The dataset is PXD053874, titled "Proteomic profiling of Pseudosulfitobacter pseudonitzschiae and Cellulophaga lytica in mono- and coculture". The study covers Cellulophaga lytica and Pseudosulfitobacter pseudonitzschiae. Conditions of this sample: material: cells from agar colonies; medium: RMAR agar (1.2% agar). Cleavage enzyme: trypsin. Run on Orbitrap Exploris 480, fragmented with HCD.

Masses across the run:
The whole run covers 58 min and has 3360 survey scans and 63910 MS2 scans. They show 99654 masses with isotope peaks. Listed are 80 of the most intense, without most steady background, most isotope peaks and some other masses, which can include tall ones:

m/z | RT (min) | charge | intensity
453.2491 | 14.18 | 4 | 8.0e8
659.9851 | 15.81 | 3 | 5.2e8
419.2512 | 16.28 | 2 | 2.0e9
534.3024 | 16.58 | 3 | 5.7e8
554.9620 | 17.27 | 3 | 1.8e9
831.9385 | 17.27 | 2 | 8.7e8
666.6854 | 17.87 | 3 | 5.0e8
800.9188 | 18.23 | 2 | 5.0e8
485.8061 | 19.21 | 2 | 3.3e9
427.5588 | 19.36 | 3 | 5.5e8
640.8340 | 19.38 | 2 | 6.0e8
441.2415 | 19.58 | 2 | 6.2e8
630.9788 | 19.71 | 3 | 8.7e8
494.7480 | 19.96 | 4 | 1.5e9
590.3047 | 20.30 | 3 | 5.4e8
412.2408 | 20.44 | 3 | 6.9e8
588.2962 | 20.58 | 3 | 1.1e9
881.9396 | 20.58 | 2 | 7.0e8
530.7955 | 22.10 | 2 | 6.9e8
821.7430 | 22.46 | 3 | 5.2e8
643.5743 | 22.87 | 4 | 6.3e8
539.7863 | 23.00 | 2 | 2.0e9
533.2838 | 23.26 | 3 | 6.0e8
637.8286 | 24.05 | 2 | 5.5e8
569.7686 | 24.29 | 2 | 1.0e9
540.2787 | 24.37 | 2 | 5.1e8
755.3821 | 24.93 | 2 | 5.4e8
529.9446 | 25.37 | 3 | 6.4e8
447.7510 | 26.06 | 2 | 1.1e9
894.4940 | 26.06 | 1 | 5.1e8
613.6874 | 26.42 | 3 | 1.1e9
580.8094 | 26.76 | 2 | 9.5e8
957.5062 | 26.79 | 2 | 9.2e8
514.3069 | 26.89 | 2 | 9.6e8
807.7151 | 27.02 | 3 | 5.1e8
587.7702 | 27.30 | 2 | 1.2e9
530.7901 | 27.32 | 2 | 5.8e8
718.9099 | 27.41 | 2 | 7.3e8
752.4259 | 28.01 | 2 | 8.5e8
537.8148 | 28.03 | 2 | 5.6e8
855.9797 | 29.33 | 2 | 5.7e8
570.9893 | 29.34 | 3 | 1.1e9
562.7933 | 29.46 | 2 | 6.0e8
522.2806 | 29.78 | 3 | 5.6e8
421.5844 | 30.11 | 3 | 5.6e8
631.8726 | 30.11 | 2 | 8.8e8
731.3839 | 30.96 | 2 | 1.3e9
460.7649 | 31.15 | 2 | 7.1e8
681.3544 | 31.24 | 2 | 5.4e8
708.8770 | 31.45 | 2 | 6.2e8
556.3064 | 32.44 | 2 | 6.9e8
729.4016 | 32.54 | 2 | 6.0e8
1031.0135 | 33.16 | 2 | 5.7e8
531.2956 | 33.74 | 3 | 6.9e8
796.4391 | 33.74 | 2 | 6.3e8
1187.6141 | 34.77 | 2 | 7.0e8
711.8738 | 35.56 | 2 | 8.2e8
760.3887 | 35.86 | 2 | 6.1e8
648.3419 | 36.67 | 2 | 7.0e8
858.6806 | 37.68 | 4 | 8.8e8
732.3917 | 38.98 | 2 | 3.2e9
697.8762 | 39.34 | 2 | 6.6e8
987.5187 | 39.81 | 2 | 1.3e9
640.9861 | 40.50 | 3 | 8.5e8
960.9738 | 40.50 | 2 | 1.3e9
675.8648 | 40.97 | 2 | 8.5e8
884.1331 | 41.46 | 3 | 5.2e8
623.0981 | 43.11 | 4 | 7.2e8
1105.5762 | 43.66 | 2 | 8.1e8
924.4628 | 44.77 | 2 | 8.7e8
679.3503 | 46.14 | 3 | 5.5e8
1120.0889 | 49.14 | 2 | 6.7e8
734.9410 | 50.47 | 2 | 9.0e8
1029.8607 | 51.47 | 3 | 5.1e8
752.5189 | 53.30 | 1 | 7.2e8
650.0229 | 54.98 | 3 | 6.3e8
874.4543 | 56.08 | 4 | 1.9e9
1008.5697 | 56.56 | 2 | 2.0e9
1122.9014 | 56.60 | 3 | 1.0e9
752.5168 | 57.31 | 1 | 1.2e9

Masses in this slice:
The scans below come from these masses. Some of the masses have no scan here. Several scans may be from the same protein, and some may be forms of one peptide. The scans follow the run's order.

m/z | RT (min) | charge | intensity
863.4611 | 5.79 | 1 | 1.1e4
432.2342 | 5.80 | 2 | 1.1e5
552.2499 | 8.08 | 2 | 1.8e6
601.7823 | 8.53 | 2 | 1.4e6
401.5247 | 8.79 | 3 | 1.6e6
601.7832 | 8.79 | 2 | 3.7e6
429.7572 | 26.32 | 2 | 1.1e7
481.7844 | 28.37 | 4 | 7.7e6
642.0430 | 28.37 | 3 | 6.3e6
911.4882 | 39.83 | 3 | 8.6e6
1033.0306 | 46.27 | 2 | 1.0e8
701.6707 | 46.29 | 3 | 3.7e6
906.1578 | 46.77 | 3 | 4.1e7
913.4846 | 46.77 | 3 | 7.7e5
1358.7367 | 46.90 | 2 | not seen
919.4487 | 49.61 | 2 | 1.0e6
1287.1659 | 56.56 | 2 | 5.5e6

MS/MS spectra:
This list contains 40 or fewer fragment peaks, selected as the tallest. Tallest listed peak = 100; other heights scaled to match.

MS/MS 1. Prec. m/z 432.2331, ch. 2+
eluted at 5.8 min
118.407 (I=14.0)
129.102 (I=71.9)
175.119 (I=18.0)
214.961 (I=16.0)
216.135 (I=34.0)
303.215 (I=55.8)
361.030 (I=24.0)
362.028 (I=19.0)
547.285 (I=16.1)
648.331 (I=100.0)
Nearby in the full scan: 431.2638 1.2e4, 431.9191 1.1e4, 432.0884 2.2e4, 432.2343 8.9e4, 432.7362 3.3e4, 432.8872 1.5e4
Assignment: SKTEDKR, confident
Source protein: L-threonine 3-dehydrogenase (Celly_0408, F0RIB7)
Peak annotations: y1 = 175.119 | b2 = 216.135 | y2 = 303.215 | y4 = 547.285 | y5 = 648.331

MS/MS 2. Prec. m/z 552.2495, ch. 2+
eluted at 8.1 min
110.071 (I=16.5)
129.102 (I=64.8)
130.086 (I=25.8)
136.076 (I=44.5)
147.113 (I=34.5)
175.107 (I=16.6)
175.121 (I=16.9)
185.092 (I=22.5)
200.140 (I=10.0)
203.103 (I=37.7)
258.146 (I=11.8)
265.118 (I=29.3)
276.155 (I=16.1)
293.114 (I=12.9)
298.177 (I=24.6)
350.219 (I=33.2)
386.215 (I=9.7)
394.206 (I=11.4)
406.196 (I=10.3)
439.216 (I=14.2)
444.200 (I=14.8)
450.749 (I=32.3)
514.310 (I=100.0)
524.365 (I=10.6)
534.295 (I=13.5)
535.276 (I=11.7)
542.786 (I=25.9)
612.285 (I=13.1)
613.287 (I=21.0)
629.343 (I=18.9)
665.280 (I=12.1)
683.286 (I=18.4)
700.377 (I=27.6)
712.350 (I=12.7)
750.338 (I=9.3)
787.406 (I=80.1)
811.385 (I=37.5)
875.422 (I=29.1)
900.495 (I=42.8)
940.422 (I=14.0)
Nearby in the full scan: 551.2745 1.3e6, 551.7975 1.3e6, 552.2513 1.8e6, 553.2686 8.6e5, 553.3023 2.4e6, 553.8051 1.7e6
Assignment: YEKEDYEK, confident
Source protein: L-threonine 3-dehydrogenase (Celly_0408, F0RIB7)
Peak annotations: y1-18 = 129.102 | y1-17 = 130.086 | imm Y = 136.076 | y1 = 147.113 | y2-18 = 258.146 | a2 = 265.118 | y2 = 276.155 | b2 = 293.114 | y6(2+) = 406.196 | y3 = 439.216 | b5 = 665.280 | y5 = 683.286 | y6 = 811.385 | y7 = 940.422

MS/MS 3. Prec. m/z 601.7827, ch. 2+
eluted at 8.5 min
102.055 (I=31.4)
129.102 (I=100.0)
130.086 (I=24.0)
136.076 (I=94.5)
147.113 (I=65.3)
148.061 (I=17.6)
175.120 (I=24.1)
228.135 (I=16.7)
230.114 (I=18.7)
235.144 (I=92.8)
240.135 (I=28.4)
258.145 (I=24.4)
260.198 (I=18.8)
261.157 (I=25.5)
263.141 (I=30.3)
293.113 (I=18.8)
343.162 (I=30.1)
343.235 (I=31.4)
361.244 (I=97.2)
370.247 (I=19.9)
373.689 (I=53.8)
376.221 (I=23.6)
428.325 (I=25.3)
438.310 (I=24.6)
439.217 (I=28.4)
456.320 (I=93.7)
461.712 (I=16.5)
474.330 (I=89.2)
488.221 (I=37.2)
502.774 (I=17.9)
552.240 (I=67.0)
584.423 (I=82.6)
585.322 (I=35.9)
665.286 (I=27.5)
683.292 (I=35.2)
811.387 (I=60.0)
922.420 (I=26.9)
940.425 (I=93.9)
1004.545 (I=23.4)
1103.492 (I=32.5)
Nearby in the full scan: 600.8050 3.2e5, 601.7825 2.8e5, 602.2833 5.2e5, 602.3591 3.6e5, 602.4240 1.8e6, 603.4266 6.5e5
Compared with scan 2, this peptide measures about 99.07 Da heavier. Recurring here: that scan's y1, y3, y5, y6 and y7.
Assignment: VYEKEDYEK, confident
Source protein: L-threonine 3-dehydrogenase (Celly_0408, F0RIB7)
Peak annotations: imm E = 102.055 | y1-18 = 129.102 | y1-17 = 130.086 | imm Y = 136.076 | y1 = 147.113 | a2 = 235.144 | y2-18 = 258.145 | b2 = 263.141 | internal-YE = 293.113 | y3 = 439.217 | y7-18(2+) = 461.712 | y8(2+) = 552.240 | y5-18 = 665.286 | y5 = 683.292 | y6 = 811.387 | y7-18 = 922.420 | y7 = 940.425 | y8 = 1103.492

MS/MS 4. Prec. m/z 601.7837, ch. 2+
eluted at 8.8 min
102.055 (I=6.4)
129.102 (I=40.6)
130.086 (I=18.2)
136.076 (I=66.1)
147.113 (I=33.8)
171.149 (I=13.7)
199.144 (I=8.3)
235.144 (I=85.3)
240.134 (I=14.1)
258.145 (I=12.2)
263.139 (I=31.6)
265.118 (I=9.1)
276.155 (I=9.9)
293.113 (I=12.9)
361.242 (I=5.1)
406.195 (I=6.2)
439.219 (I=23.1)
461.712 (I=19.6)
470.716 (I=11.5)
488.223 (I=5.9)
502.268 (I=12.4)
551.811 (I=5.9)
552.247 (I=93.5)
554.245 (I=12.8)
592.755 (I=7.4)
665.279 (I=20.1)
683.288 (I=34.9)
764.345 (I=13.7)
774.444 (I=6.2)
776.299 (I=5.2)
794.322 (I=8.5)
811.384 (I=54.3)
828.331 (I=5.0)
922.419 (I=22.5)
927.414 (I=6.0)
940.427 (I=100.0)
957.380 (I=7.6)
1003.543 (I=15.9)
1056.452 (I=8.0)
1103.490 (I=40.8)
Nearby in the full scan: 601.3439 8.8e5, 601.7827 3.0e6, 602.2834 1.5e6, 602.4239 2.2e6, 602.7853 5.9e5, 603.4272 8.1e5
The same precursor as scan 3 and at about the same time. Shared peaks include scan 3's b2, y1, y3, y5, y6, y7, y8 and y8(2+).
Assignment: VYEKEDYEK, confident
Source protein: L-threonine 3-dehydrogenase (Celly_0408, F0RIB7)
Peak annotations: imm E = 102.055 | y1-18 = 129.102 | y1-17 = 130.086 | imm Y = 136.076 | y1 = 147.113 | a2 = 235.144 | y2-18 = 258.145 | b2 = 263.139 | internal-YE-28 = 265.118 | y2 = 276.155 | internal-YE = 293.113 | y6(2+) = 406.195 | y3 = 439.219 | y7-18(2+) = 461.712 | y7(2+) = 470.716 | b4-18 = 502.268 | y8(2+) = 552.247 | y4 = 554.245 | y5-18 = 665.279 | y5 = 683.288 | b6 = 764.345 | y6 = 811.384 | y7-18 = 922.419 | b7 = 927.414 | y7 = 940.427 | b8 = 1056.452 | y8 = 1103.490

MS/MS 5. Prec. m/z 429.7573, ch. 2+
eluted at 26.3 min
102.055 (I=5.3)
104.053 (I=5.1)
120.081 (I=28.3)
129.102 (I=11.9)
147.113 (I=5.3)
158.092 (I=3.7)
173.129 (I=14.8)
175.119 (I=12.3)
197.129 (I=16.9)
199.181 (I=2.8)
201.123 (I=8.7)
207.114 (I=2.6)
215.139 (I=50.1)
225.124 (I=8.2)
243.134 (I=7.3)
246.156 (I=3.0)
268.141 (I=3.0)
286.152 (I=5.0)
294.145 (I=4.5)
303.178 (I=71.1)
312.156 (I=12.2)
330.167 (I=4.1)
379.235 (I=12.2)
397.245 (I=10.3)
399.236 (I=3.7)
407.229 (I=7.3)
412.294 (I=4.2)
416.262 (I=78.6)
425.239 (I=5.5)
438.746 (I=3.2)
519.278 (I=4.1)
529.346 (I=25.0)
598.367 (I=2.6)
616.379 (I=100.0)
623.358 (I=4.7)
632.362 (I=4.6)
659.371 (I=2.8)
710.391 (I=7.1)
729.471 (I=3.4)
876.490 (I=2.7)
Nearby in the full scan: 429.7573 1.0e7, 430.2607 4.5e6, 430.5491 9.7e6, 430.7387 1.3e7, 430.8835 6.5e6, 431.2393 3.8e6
Assignment: ELSLIGAR, confident
Source protein: L-threonine 3-dehydrogenase (Celly_0408, F0RIB7)
Peak annotations: a1 = 102.055 | y1-17 = 158.092 | internal-LS-28 = 173.129 | y1 = 175.119 | internal-LS = 201.123 | a2 = 215.139 | b2-18 = 225.124 | b2 = 243.134 | y2 = 246.156 | y3-17 = 286.152 | y3 = 303.178 | b3-18 = 312.156 | b3 = 330.167 | y4-17 = 399.236 | y4 = 416.262 | b4-18 = 425.239 | y5 = 529.346 | y6-18 = 598.367 | y6 = 616.379

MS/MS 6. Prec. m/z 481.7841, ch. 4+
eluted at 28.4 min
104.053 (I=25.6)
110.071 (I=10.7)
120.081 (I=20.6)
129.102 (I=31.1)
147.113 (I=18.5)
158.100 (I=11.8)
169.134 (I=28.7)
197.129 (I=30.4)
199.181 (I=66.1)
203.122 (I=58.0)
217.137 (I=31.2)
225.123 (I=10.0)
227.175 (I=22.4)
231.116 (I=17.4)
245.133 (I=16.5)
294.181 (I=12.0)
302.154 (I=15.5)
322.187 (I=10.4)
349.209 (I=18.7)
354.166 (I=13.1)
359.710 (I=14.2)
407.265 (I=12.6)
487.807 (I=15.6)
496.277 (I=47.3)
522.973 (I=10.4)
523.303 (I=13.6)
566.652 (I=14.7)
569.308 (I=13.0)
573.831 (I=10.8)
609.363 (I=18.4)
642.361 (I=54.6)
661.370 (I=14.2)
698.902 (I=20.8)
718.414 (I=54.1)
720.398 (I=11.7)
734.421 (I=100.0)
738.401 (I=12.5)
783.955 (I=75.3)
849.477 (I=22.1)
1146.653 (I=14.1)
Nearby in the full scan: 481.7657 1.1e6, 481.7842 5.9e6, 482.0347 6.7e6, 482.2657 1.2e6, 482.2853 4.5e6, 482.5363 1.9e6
Assignment: ILMVAIHGDKKPVDLFK, confident
Source protein: L-threonine 3-dehydrogenase (Celly_0408, F0RIB7)
Peak annotations: imm M = 104.053 | imm H = 110.071 | imm F = 120.081 | y1-18 = 129.102 | y1 = 147.113 | internal-PV-28 = 169.134 | internal-PV = 197.129 | a2 = 199.181 | internal-MV-28 = 203.122 | internal-LM-28 = 217.137 | b2 = 227.175 | internal-MV = 231.116 | internal-LM = 245.133 | y2 = 294.181 | internal-MVA = 302.154 | internal-AIH = 322.187 | y6(2+) = 359.710 | y3 = 407.265 | y8(2+) = 487.807 | y14(3+) = 522.973 | y14(3+) 13C = 523.303 | y15(3+) = 566.652 | y10(2+) = 573.831 | y11(2+) = 642.361 | y12(2+) = 698.902 | y6 = 718.414 | y13(2+) = 734.421 | y14(2+) = 783.955 | y15(2+) = 849.477 | y10 = 1146.653

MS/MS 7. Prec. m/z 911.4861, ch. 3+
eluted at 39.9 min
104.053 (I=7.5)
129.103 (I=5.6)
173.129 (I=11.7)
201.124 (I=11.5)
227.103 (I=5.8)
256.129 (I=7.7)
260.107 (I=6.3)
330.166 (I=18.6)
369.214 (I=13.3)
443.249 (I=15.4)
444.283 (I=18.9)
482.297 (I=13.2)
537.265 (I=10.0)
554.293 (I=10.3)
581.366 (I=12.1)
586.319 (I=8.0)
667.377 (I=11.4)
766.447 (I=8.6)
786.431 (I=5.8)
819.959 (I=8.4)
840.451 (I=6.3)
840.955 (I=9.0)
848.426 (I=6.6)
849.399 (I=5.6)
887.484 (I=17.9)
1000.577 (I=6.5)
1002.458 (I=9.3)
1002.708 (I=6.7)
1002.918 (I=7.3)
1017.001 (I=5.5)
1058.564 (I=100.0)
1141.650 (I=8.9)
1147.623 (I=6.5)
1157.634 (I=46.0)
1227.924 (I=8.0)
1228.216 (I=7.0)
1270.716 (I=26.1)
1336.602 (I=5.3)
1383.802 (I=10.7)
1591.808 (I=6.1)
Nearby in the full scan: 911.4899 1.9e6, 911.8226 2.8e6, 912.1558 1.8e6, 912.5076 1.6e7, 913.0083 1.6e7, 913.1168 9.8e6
Assignment: SIELITENKLPFEAM[Oxidation]ITDVQPLSK, probable
Source protein: L-threonine 3-dehydrogenase (Celly_0408, F0RIB7)
Peak annotations: imm M = 104.053 | y1-18 = 129.103 | a2 = 173.129 | b2 = 201.124 | b3 = 330.166 | b4 = 443.249 | y4 = 444.283 | b7 = 786.431 | y8 = 887.484 | y9 = 1000.577 | b10 = 1141.650 | y10 = 1147.623 | y14 = 1591.808

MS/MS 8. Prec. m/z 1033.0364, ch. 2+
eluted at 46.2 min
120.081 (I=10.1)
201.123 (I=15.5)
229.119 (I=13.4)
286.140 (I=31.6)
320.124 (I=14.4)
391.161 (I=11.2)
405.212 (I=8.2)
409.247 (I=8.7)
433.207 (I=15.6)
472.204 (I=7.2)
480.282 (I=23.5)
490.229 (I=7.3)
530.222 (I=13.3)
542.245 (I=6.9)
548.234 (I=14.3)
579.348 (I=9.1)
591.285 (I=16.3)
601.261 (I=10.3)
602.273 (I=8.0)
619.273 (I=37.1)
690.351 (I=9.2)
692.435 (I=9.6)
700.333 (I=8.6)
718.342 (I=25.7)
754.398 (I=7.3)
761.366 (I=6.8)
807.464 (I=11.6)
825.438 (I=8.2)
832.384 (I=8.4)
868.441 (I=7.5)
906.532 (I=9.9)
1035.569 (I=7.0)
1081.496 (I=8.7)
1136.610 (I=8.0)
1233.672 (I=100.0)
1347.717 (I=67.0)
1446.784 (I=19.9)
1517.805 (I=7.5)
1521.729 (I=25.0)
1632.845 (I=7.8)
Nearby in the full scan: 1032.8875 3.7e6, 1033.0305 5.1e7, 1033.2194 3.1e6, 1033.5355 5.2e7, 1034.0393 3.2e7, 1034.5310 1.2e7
Assignment: DLGFDAVNPTEVDLVAYVK, probable
Source protein: L-threonine 3-dehydrogenase (Celly_0408, F0RIB7)
Peak annotations: imm F = 120.081 | a2 = 201.123 | b2 = 229.119 | b3 = 286.140 | internal-GFD = 320.124 | internal-GFDA = 391.161 | a4 = 405.212 | y3 = 409.247 | b4 = 433.207 | y4 = 480.282 | b5-18 = 530.222 | internal-PTEVD = 542.245 | b5 = 548.234 | y5 = 579.348 | b6-18 = 601.261 | b6 = 619.273 | y6 = 692.435 | b7-18 = 700.333 | b7 = 718.342 | y7 = 807.464 | b8 = 832.384 | y8 = 906.532 | y9 = 1035.569 | y10 = 1136.610 | y11 = 1233.672 | y12 = 1347.717 | y13 = 1446.784 | y14 = 1517.805 | y15 = 1632.845

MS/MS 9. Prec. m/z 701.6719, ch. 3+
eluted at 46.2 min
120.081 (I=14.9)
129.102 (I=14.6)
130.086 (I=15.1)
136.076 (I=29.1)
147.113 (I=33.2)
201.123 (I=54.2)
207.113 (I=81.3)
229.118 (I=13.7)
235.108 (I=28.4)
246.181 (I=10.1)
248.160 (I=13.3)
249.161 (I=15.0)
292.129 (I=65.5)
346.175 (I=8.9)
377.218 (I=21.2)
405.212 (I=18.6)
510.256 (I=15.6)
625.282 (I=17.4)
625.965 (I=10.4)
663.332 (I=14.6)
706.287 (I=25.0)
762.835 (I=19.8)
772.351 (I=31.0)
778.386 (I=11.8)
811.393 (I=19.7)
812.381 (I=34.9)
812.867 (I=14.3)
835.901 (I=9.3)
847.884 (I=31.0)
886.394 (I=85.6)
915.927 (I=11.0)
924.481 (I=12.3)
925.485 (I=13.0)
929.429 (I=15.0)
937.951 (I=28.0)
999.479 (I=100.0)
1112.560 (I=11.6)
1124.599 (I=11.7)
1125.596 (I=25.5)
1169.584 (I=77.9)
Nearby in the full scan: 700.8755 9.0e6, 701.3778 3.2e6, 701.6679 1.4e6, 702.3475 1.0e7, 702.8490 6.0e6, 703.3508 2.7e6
Assignment: DLGFDAVNPTEVDLVAYVK + a calcium ion in place of two protons (+37.947 Da) (site open), possible
Source protein: L-threonine 3-dehydrogenase (Celly_0408, F0RIB7), if the peptide is right
Peak annotations: imm F = 120.081 | y1-18 = 129.102 | y1-17 = 130.086 | imm Y = 136.076 | y1 = 147.113 | a2 = 201.123 | b2 = 229.118 | y2 = 246.181 | y18(3+) = 663.332 | y14(2+) = 778.386 | y15(2+) = 835.901 | b9 = 929.429 | y17(2+) = 937.951

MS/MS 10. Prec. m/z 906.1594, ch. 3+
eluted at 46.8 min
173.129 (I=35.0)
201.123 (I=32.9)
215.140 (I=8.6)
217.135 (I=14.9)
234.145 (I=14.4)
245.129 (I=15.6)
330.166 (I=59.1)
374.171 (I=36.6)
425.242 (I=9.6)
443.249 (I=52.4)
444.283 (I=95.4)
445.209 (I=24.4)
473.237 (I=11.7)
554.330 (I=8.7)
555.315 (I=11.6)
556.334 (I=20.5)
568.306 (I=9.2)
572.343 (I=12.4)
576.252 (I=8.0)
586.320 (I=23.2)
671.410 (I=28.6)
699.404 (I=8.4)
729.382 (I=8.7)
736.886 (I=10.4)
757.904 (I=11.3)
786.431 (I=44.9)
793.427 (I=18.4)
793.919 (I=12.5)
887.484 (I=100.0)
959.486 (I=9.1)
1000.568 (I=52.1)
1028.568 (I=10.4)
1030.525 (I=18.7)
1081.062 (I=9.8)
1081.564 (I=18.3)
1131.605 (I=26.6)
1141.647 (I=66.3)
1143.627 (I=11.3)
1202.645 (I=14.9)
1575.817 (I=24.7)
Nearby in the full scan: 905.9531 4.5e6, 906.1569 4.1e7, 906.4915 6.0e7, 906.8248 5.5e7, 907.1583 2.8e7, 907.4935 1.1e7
Compared with scan 7, this peptide measures about 15.98 Da lighter. Shared peaks include scan 7's b2, b3, b4, b7, b10, y4, y8 and y9. Moved by the same mass: scan 7's y14 to 1575.817.
Assignment: SIELITENKLPFEAMITDVQPLSK, confident
Source protein: L-threonine 3-dehydrogenase (Celly_0408, F0RIB7)
Peak annotations: a2 = 173.129 | b2 = 201.123 | internal-IT = 215.140 | internal-PF-28 = 217.135 | y2 = 234.145 | internal-PF = 245.129 | b3 = 330.166 | internal-PFE = 374.171 | b4-18 = 425.242 | b4 = 443.249 | y4 = 444.283 | internal-PFEA = 445.209 | internal-TENK = 473.237 | y5-18 = 554.330 | y5-17 = 555.315 | b5 = 556.334 | y5 = 572.343 | internal-PFEAM = 576.252 | y6 = 671.410 | b13(2+) = 757.904 | b7 = 786.431 | b14(2+) = 793.427 | y8 = 887.484 | y9 = 1000.568 | b9 = 1028.568 | y19(2+) = 1081.062 | y19(2+) 13C = 1081.564 | y10 = 1131.605 | b10 = 1141.647 | y11 = 1202.645 | y14 = 1575.817

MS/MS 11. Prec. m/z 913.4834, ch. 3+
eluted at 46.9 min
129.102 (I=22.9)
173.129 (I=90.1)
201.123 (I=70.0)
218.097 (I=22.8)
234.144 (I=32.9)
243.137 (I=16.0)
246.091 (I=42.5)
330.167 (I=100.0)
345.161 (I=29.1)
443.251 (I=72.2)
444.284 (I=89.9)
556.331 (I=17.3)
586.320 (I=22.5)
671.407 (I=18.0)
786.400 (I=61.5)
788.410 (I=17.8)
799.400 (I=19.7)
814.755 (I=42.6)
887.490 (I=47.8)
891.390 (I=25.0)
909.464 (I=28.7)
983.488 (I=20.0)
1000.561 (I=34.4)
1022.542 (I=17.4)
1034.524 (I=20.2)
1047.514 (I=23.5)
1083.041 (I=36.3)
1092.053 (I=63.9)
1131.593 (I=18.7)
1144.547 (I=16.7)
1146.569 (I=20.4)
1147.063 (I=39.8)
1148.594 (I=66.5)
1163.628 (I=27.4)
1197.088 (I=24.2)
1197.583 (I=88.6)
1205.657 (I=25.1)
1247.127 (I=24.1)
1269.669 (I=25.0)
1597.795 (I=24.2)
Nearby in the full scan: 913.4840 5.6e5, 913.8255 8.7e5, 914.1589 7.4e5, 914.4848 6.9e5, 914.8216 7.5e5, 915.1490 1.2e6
Assignment: SIELITENKLPFEAMITDVQPLSK with a sodium ion in place of a proton (+21.982 Da) (unlocalised), possible
Source protein: L-threonine 3-dehydrogenase (Celly_0408, F0RIB7), if the peptide is right
Peak annotations: y1-18 = 129.102 | a2 = 173.129 | b2 = 201.123 | y2 = 234.144 | b3 = 330.167 | b4 = 443.251 | y4 = 444.284 | b5 = 556.331 | y6 = 671.407 | y14(2+) = 799.400 | y8 = 887.490 | y9 = 1000.561 | b18(2+) = 1034.524 | y19-18(2+) = 1083.041 | y19(2+) = 1092.053 | y10 = 1131.593 | y20(2+) = 1148.594 | y22(2+) = 1269.669 | y14 = 1597.795

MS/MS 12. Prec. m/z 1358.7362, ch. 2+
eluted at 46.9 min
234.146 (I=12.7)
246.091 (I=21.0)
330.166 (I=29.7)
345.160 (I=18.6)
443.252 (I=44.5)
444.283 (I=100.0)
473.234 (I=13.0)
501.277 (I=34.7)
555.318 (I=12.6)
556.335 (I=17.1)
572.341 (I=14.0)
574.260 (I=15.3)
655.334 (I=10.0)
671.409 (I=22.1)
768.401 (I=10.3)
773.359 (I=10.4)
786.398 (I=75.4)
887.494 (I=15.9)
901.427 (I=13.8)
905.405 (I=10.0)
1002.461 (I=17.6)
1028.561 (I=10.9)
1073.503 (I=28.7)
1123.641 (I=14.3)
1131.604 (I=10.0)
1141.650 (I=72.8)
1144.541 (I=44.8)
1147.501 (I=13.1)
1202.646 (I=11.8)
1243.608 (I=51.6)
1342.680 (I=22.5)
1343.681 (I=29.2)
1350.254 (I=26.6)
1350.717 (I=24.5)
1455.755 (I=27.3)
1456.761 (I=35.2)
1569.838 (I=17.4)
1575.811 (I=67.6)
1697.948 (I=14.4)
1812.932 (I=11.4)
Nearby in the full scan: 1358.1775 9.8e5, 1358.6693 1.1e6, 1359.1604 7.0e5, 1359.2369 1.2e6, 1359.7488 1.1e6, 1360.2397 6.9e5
Same neutral mass as scan 10, at another charge and at about the same time. Shared peaks include that scan's y2, y4, y5, y6, y8, y10, y11 and y14.
Assignment: SIELITENKLPFEAMITDVQPLSK, confident
Source protein: L-threonine 3-dehydrogenase (Celly_0408, F0RIB7)
Peak annotations: y2 = 234.146 | b3 = 330.166 | b4 = 443.252 | y4 = 444.283 | internal-TENK = 473.234 | y5-17 = 555.318 | b5 = 556.335 | y5 = 572.341 | y6 = 671.409 | y8 = 887.494 | b9 = 1028.561 | b10-18 = 1123.641 | y10 = 1131.604 | b10 = 1141.650 | y11 = 1202.646 | y14 = 1575.811 | b16-17 = 1812.932
Likely co-fragmented peptide: NMVTGAAQMDGAILVVAATDGPMPQTR (2+, m/z 1358.17): b2 = 246.091 | b3 = 345.160 | y4 = 501.277 | b8 = 773.359 | y7 = 786.398 | y8 = 901.427 | y10 = 1073.503 | y11 = 1144.541 | y12 = 1243.608 | y13 = 1342.680

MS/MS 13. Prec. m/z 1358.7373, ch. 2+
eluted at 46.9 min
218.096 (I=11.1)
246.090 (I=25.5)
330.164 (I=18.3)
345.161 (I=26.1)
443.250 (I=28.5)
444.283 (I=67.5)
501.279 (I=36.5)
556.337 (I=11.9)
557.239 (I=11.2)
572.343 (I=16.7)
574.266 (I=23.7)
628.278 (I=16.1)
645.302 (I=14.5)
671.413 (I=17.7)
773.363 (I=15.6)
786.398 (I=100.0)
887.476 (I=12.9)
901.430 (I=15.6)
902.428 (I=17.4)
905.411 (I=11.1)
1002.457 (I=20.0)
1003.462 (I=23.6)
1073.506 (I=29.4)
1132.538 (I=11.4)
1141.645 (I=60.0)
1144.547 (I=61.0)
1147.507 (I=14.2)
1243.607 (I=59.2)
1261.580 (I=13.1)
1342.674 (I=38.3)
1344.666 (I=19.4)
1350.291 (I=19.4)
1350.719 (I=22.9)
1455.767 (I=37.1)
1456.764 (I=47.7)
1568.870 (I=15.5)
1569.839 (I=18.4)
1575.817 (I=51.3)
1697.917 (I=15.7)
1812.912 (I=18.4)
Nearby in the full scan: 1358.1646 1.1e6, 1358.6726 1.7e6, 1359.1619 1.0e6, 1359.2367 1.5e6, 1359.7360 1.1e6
The same precursor as scan 12 and at about the same time. Shared peaks include scan 12's b4, b5, b10, y4, y5, y6, y8 and y14.
Assignment: SIELITENKLPFEAMITDVQPLSK, probable
Source protein: L-threonine 3-dehydrogenase (Celly_0408, F0RIB7)
Peak annotations: b3 = 330.164 | b4 = 443.250 | y4 = 444.283 | b5 = 556.337 | y5 = 572.343 | y6 = 671.413 | y8 = 887.476 | b10 = 1141.645 | y14 = 1575.817
Likely co-fragmented peptide: NMVTGAAQMDGAILVVAATDGPMPQTR (2+, m/z 1358.17): b2 = 246.090 | b3 = 345.161 | y4 = 501.279 | b6 = 574.266 | b7 = 645.302 | b8 = 773.363 | y7 = 786.398 | y10 = 1073.506 | y11 = 1144.547 | y12 = 1243.607 | y13 = 1342.674 | y14 = 1455.767

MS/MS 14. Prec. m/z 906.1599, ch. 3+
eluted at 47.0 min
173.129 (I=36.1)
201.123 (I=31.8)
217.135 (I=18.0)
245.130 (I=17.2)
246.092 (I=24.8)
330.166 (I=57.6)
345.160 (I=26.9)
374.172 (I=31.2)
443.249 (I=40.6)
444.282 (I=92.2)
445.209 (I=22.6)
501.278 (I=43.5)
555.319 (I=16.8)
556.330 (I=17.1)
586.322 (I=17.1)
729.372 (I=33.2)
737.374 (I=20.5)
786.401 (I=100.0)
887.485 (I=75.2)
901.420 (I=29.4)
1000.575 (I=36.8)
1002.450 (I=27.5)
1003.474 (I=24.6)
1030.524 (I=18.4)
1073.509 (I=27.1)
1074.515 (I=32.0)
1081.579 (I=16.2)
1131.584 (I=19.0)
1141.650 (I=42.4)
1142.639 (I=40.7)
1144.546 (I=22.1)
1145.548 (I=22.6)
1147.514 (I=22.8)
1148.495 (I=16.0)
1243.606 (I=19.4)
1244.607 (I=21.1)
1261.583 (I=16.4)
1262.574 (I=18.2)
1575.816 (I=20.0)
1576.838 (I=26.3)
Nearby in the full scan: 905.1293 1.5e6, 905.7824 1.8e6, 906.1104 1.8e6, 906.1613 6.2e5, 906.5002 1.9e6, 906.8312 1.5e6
The same neutral mass as scan 12, at another charge and at about the same time. Shared peaks include scan 12's b3, b4, b5, b10, y4, y8 and y14.
Assignment: SIELITENKLPFEAMITDVQPLSK, probable
Source protein: L-threonine 3-dehydrogenase (Celly_0408, F0RIB7)
Peak annotations: a2 = 173.129 | b2 = 201.123 | b3 = 330.166 | internal-PFE = 374.172 | b4 = 443.249 | y4 = 444.282 | internal-PFEA = 445.209 | y5-17 = 555.319 | b5 = 556.330 | y8 = 887.485 | y9 = 1000.575 | b10 = 1141.650 | y14 = 1575.816
Likely co-fragmented peptide: NMVTGAAQMDGAILVVAATDGPMPQTR (3+, m/z 905.78): b2 = 246.092 | b3 = 345.160 | y4 = 501.278 | y6 = 729.372 | y8 = 901.420 | y10 = 1073.509 | y11 = 1144.546 | y12 = 1243.606

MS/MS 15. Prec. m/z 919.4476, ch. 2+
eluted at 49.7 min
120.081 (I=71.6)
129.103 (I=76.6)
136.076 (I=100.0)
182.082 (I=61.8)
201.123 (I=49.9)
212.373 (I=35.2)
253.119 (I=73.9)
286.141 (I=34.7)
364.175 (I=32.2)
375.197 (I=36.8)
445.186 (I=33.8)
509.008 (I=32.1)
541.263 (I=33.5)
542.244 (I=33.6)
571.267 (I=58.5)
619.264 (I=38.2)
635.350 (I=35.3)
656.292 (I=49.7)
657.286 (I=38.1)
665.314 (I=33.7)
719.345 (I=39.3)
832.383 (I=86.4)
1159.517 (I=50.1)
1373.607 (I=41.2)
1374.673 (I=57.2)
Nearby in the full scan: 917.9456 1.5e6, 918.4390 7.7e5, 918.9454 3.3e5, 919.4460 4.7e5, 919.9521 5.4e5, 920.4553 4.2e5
Against scan 8, this peptide measures about 227.18 Da lighter. The peaks in common include that scan's b3, b6 and b8.
Assignment: DLGFDAVNPTEVDLVAY, probable
Source protein: L-threonine 3-dehydrogenase (Celly_0408, F0RIB7)
Peak annotations: imm F = 120.081 | imm Y = 136.076 | y1 = 182.082 | a2 = 201.123 | y2 = 253.119 | b3 = 286.141 | internal-PTEVD = 542.244 | b6 = 619.264 | b8 = 832.383 | b11 = 1159.517 | b13 = 1373.607

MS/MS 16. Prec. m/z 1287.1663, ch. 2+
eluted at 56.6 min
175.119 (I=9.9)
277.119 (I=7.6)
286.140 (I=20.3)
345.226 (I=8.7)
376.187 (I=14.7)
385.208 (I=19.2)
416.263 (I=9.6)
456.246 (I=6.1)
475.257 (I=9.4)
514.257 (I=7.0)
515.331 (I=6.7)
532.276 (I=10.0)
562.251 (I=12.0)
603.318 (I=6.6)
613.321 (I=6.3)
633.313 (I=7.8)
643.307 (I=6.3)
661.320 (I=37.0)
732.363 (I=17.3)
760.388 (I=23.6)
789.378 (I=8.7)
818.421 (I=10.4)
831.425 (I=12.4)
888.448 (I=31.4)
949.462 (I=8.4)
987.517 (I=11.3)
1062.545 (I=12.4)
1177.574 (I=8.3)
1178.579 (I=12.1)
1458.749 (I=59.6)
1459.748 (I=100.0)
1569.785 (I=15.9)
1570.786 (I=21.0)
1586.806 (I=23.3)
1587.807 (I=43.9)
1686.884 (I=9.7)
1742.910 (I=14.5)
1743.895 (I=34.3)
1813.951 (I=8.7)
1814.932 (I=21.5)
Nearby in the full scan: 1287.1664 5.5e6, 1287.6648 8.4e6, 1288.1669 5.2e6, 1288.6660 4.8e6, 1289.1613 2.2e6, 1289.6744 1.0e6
Assignment: ADVVFEVAGVQPALDIMC[+71.0371]EVAGIR, probable
Source protein: L-threonine 3-dehydrogenase (Celly_0408, F0RIB7)
Peak annotations: y1 = 175.119 | internal-FE = 277.119 | b3 = 286.140 | y3 = 345.226 | internal-VFE = 376.187 | b4 = 385.208 | y4 = 416.263 | internal-VVFE = 475.257 | y5 = 515.331 | b5 = 532.276 | b6-18 = 643.307 | b6 = 661.320 | b7 = 760.388 | y7 = 818.421 | b8 = 831.425 | b9 = 888.448 | y8 = 949.462 | b10 = 987.517 | y9 = 1062.545 | y10 = 1177.574 | y10 13C = 1178.579 | y13 = 1458.749 | y13 13C = 1459.748 | y14-17 = 1569.785 | y14-17 13C = 1570.786 | y14 = 1586.806 | y14 13C = 1587.807 | y16 = 1742.910

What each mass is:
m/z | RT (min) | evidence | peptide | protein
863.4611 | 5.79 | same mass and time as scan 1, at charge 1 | SKTEDKR | L-threonine 3-dehydrogenase (F0RIB7)
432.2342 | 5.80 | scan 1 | SKTEDKR | L-threonine 3-dehydrogenase (F0RIB7)
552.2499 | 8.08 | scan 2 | YEKEDYEK | L-threonine 3-dehydrogenase (F0RIB7)
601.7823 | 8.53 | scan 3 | VYEKEDYEK | L-threonine 3-dehydrogenase (F0RIB7)
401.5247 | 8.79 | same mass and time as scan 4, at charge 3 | VYEKEDYEK | L-threonine 3-dehydrogenase (F0RIB7)
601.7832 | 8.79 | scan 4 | VYEKEDYEK | L-threonine 3-dehydrogenase (F0RIB7)
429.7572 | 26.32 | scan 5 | ELSLIGAR | L-threonine 3-dehydrogenase (F0RIB7)
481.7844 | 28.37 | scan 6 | ILMVAIHGDKKPVDLFK | L-threonine 3-dehydrogenase (F0RIB7)
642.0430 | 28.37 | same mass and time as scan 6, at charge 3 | ILMVAIHGDKKPVDLFK | L-threonine 3-dehydrogenase (F0RIB7)
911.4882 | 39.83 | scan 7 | SIELITENKLPFEAM[Oxidation]ITDVQPLSK | L-threonine 3-dehydrogenase (F0RIB7)
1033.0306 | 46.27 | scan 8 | DLGFDAVNPTEVDLVAYVK | L-threonine 3-dehydrogenase (F0RIB7)
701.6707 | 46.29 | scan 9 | DLGFDAVNPTEVDLVAYVK + a calcium ion in place of two protons (+37.947 Da) (site open) (only a guess) | L-threonine 3-dehydrogenase (F0RIB7), if the peptide is right
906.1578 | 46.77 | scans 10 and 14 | SIELITENKLPFEAMITDVQPLSK | L-threonine 3-dehydrogenase (F0RIB7)
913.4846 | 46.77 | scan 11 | SIELITENKLPFEAMITDVQPLSK with a sodium ion in place of a proton (+21.982 Da) (unlocalised) (only a guess) | L-threonine 3-dehydrogenase (F0RIB7), if the peptide is right
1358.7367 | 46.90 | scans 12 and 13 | SIELITENKLPFEAMITDVQPLSK | L-threonine 3-dehydrogenase (F0RIB7)
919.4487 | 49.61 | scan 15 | DLGFDAVNPTEVDLVAY | L-threonine 3-dehydrogenase (F0RIB7)
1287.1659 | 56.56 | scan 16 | ADVVFEVAGVQPALDIMC[+71.0371]EVAGIR | L-threonine 3-dehydrogenase (F0RIB7)

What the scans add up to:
- Scans 1, 2, 3, 4, 5, 6, 7, 8, 10, 12, 13, 14, 15 and 16: 9 peptides of L-threonine 3-dehydrogenase (Celly_0408, F0RIB7). These scans cover residues 202-251, 254-270 and 275-315 of its 338 residues. Scans 9 and 11 may belong here too.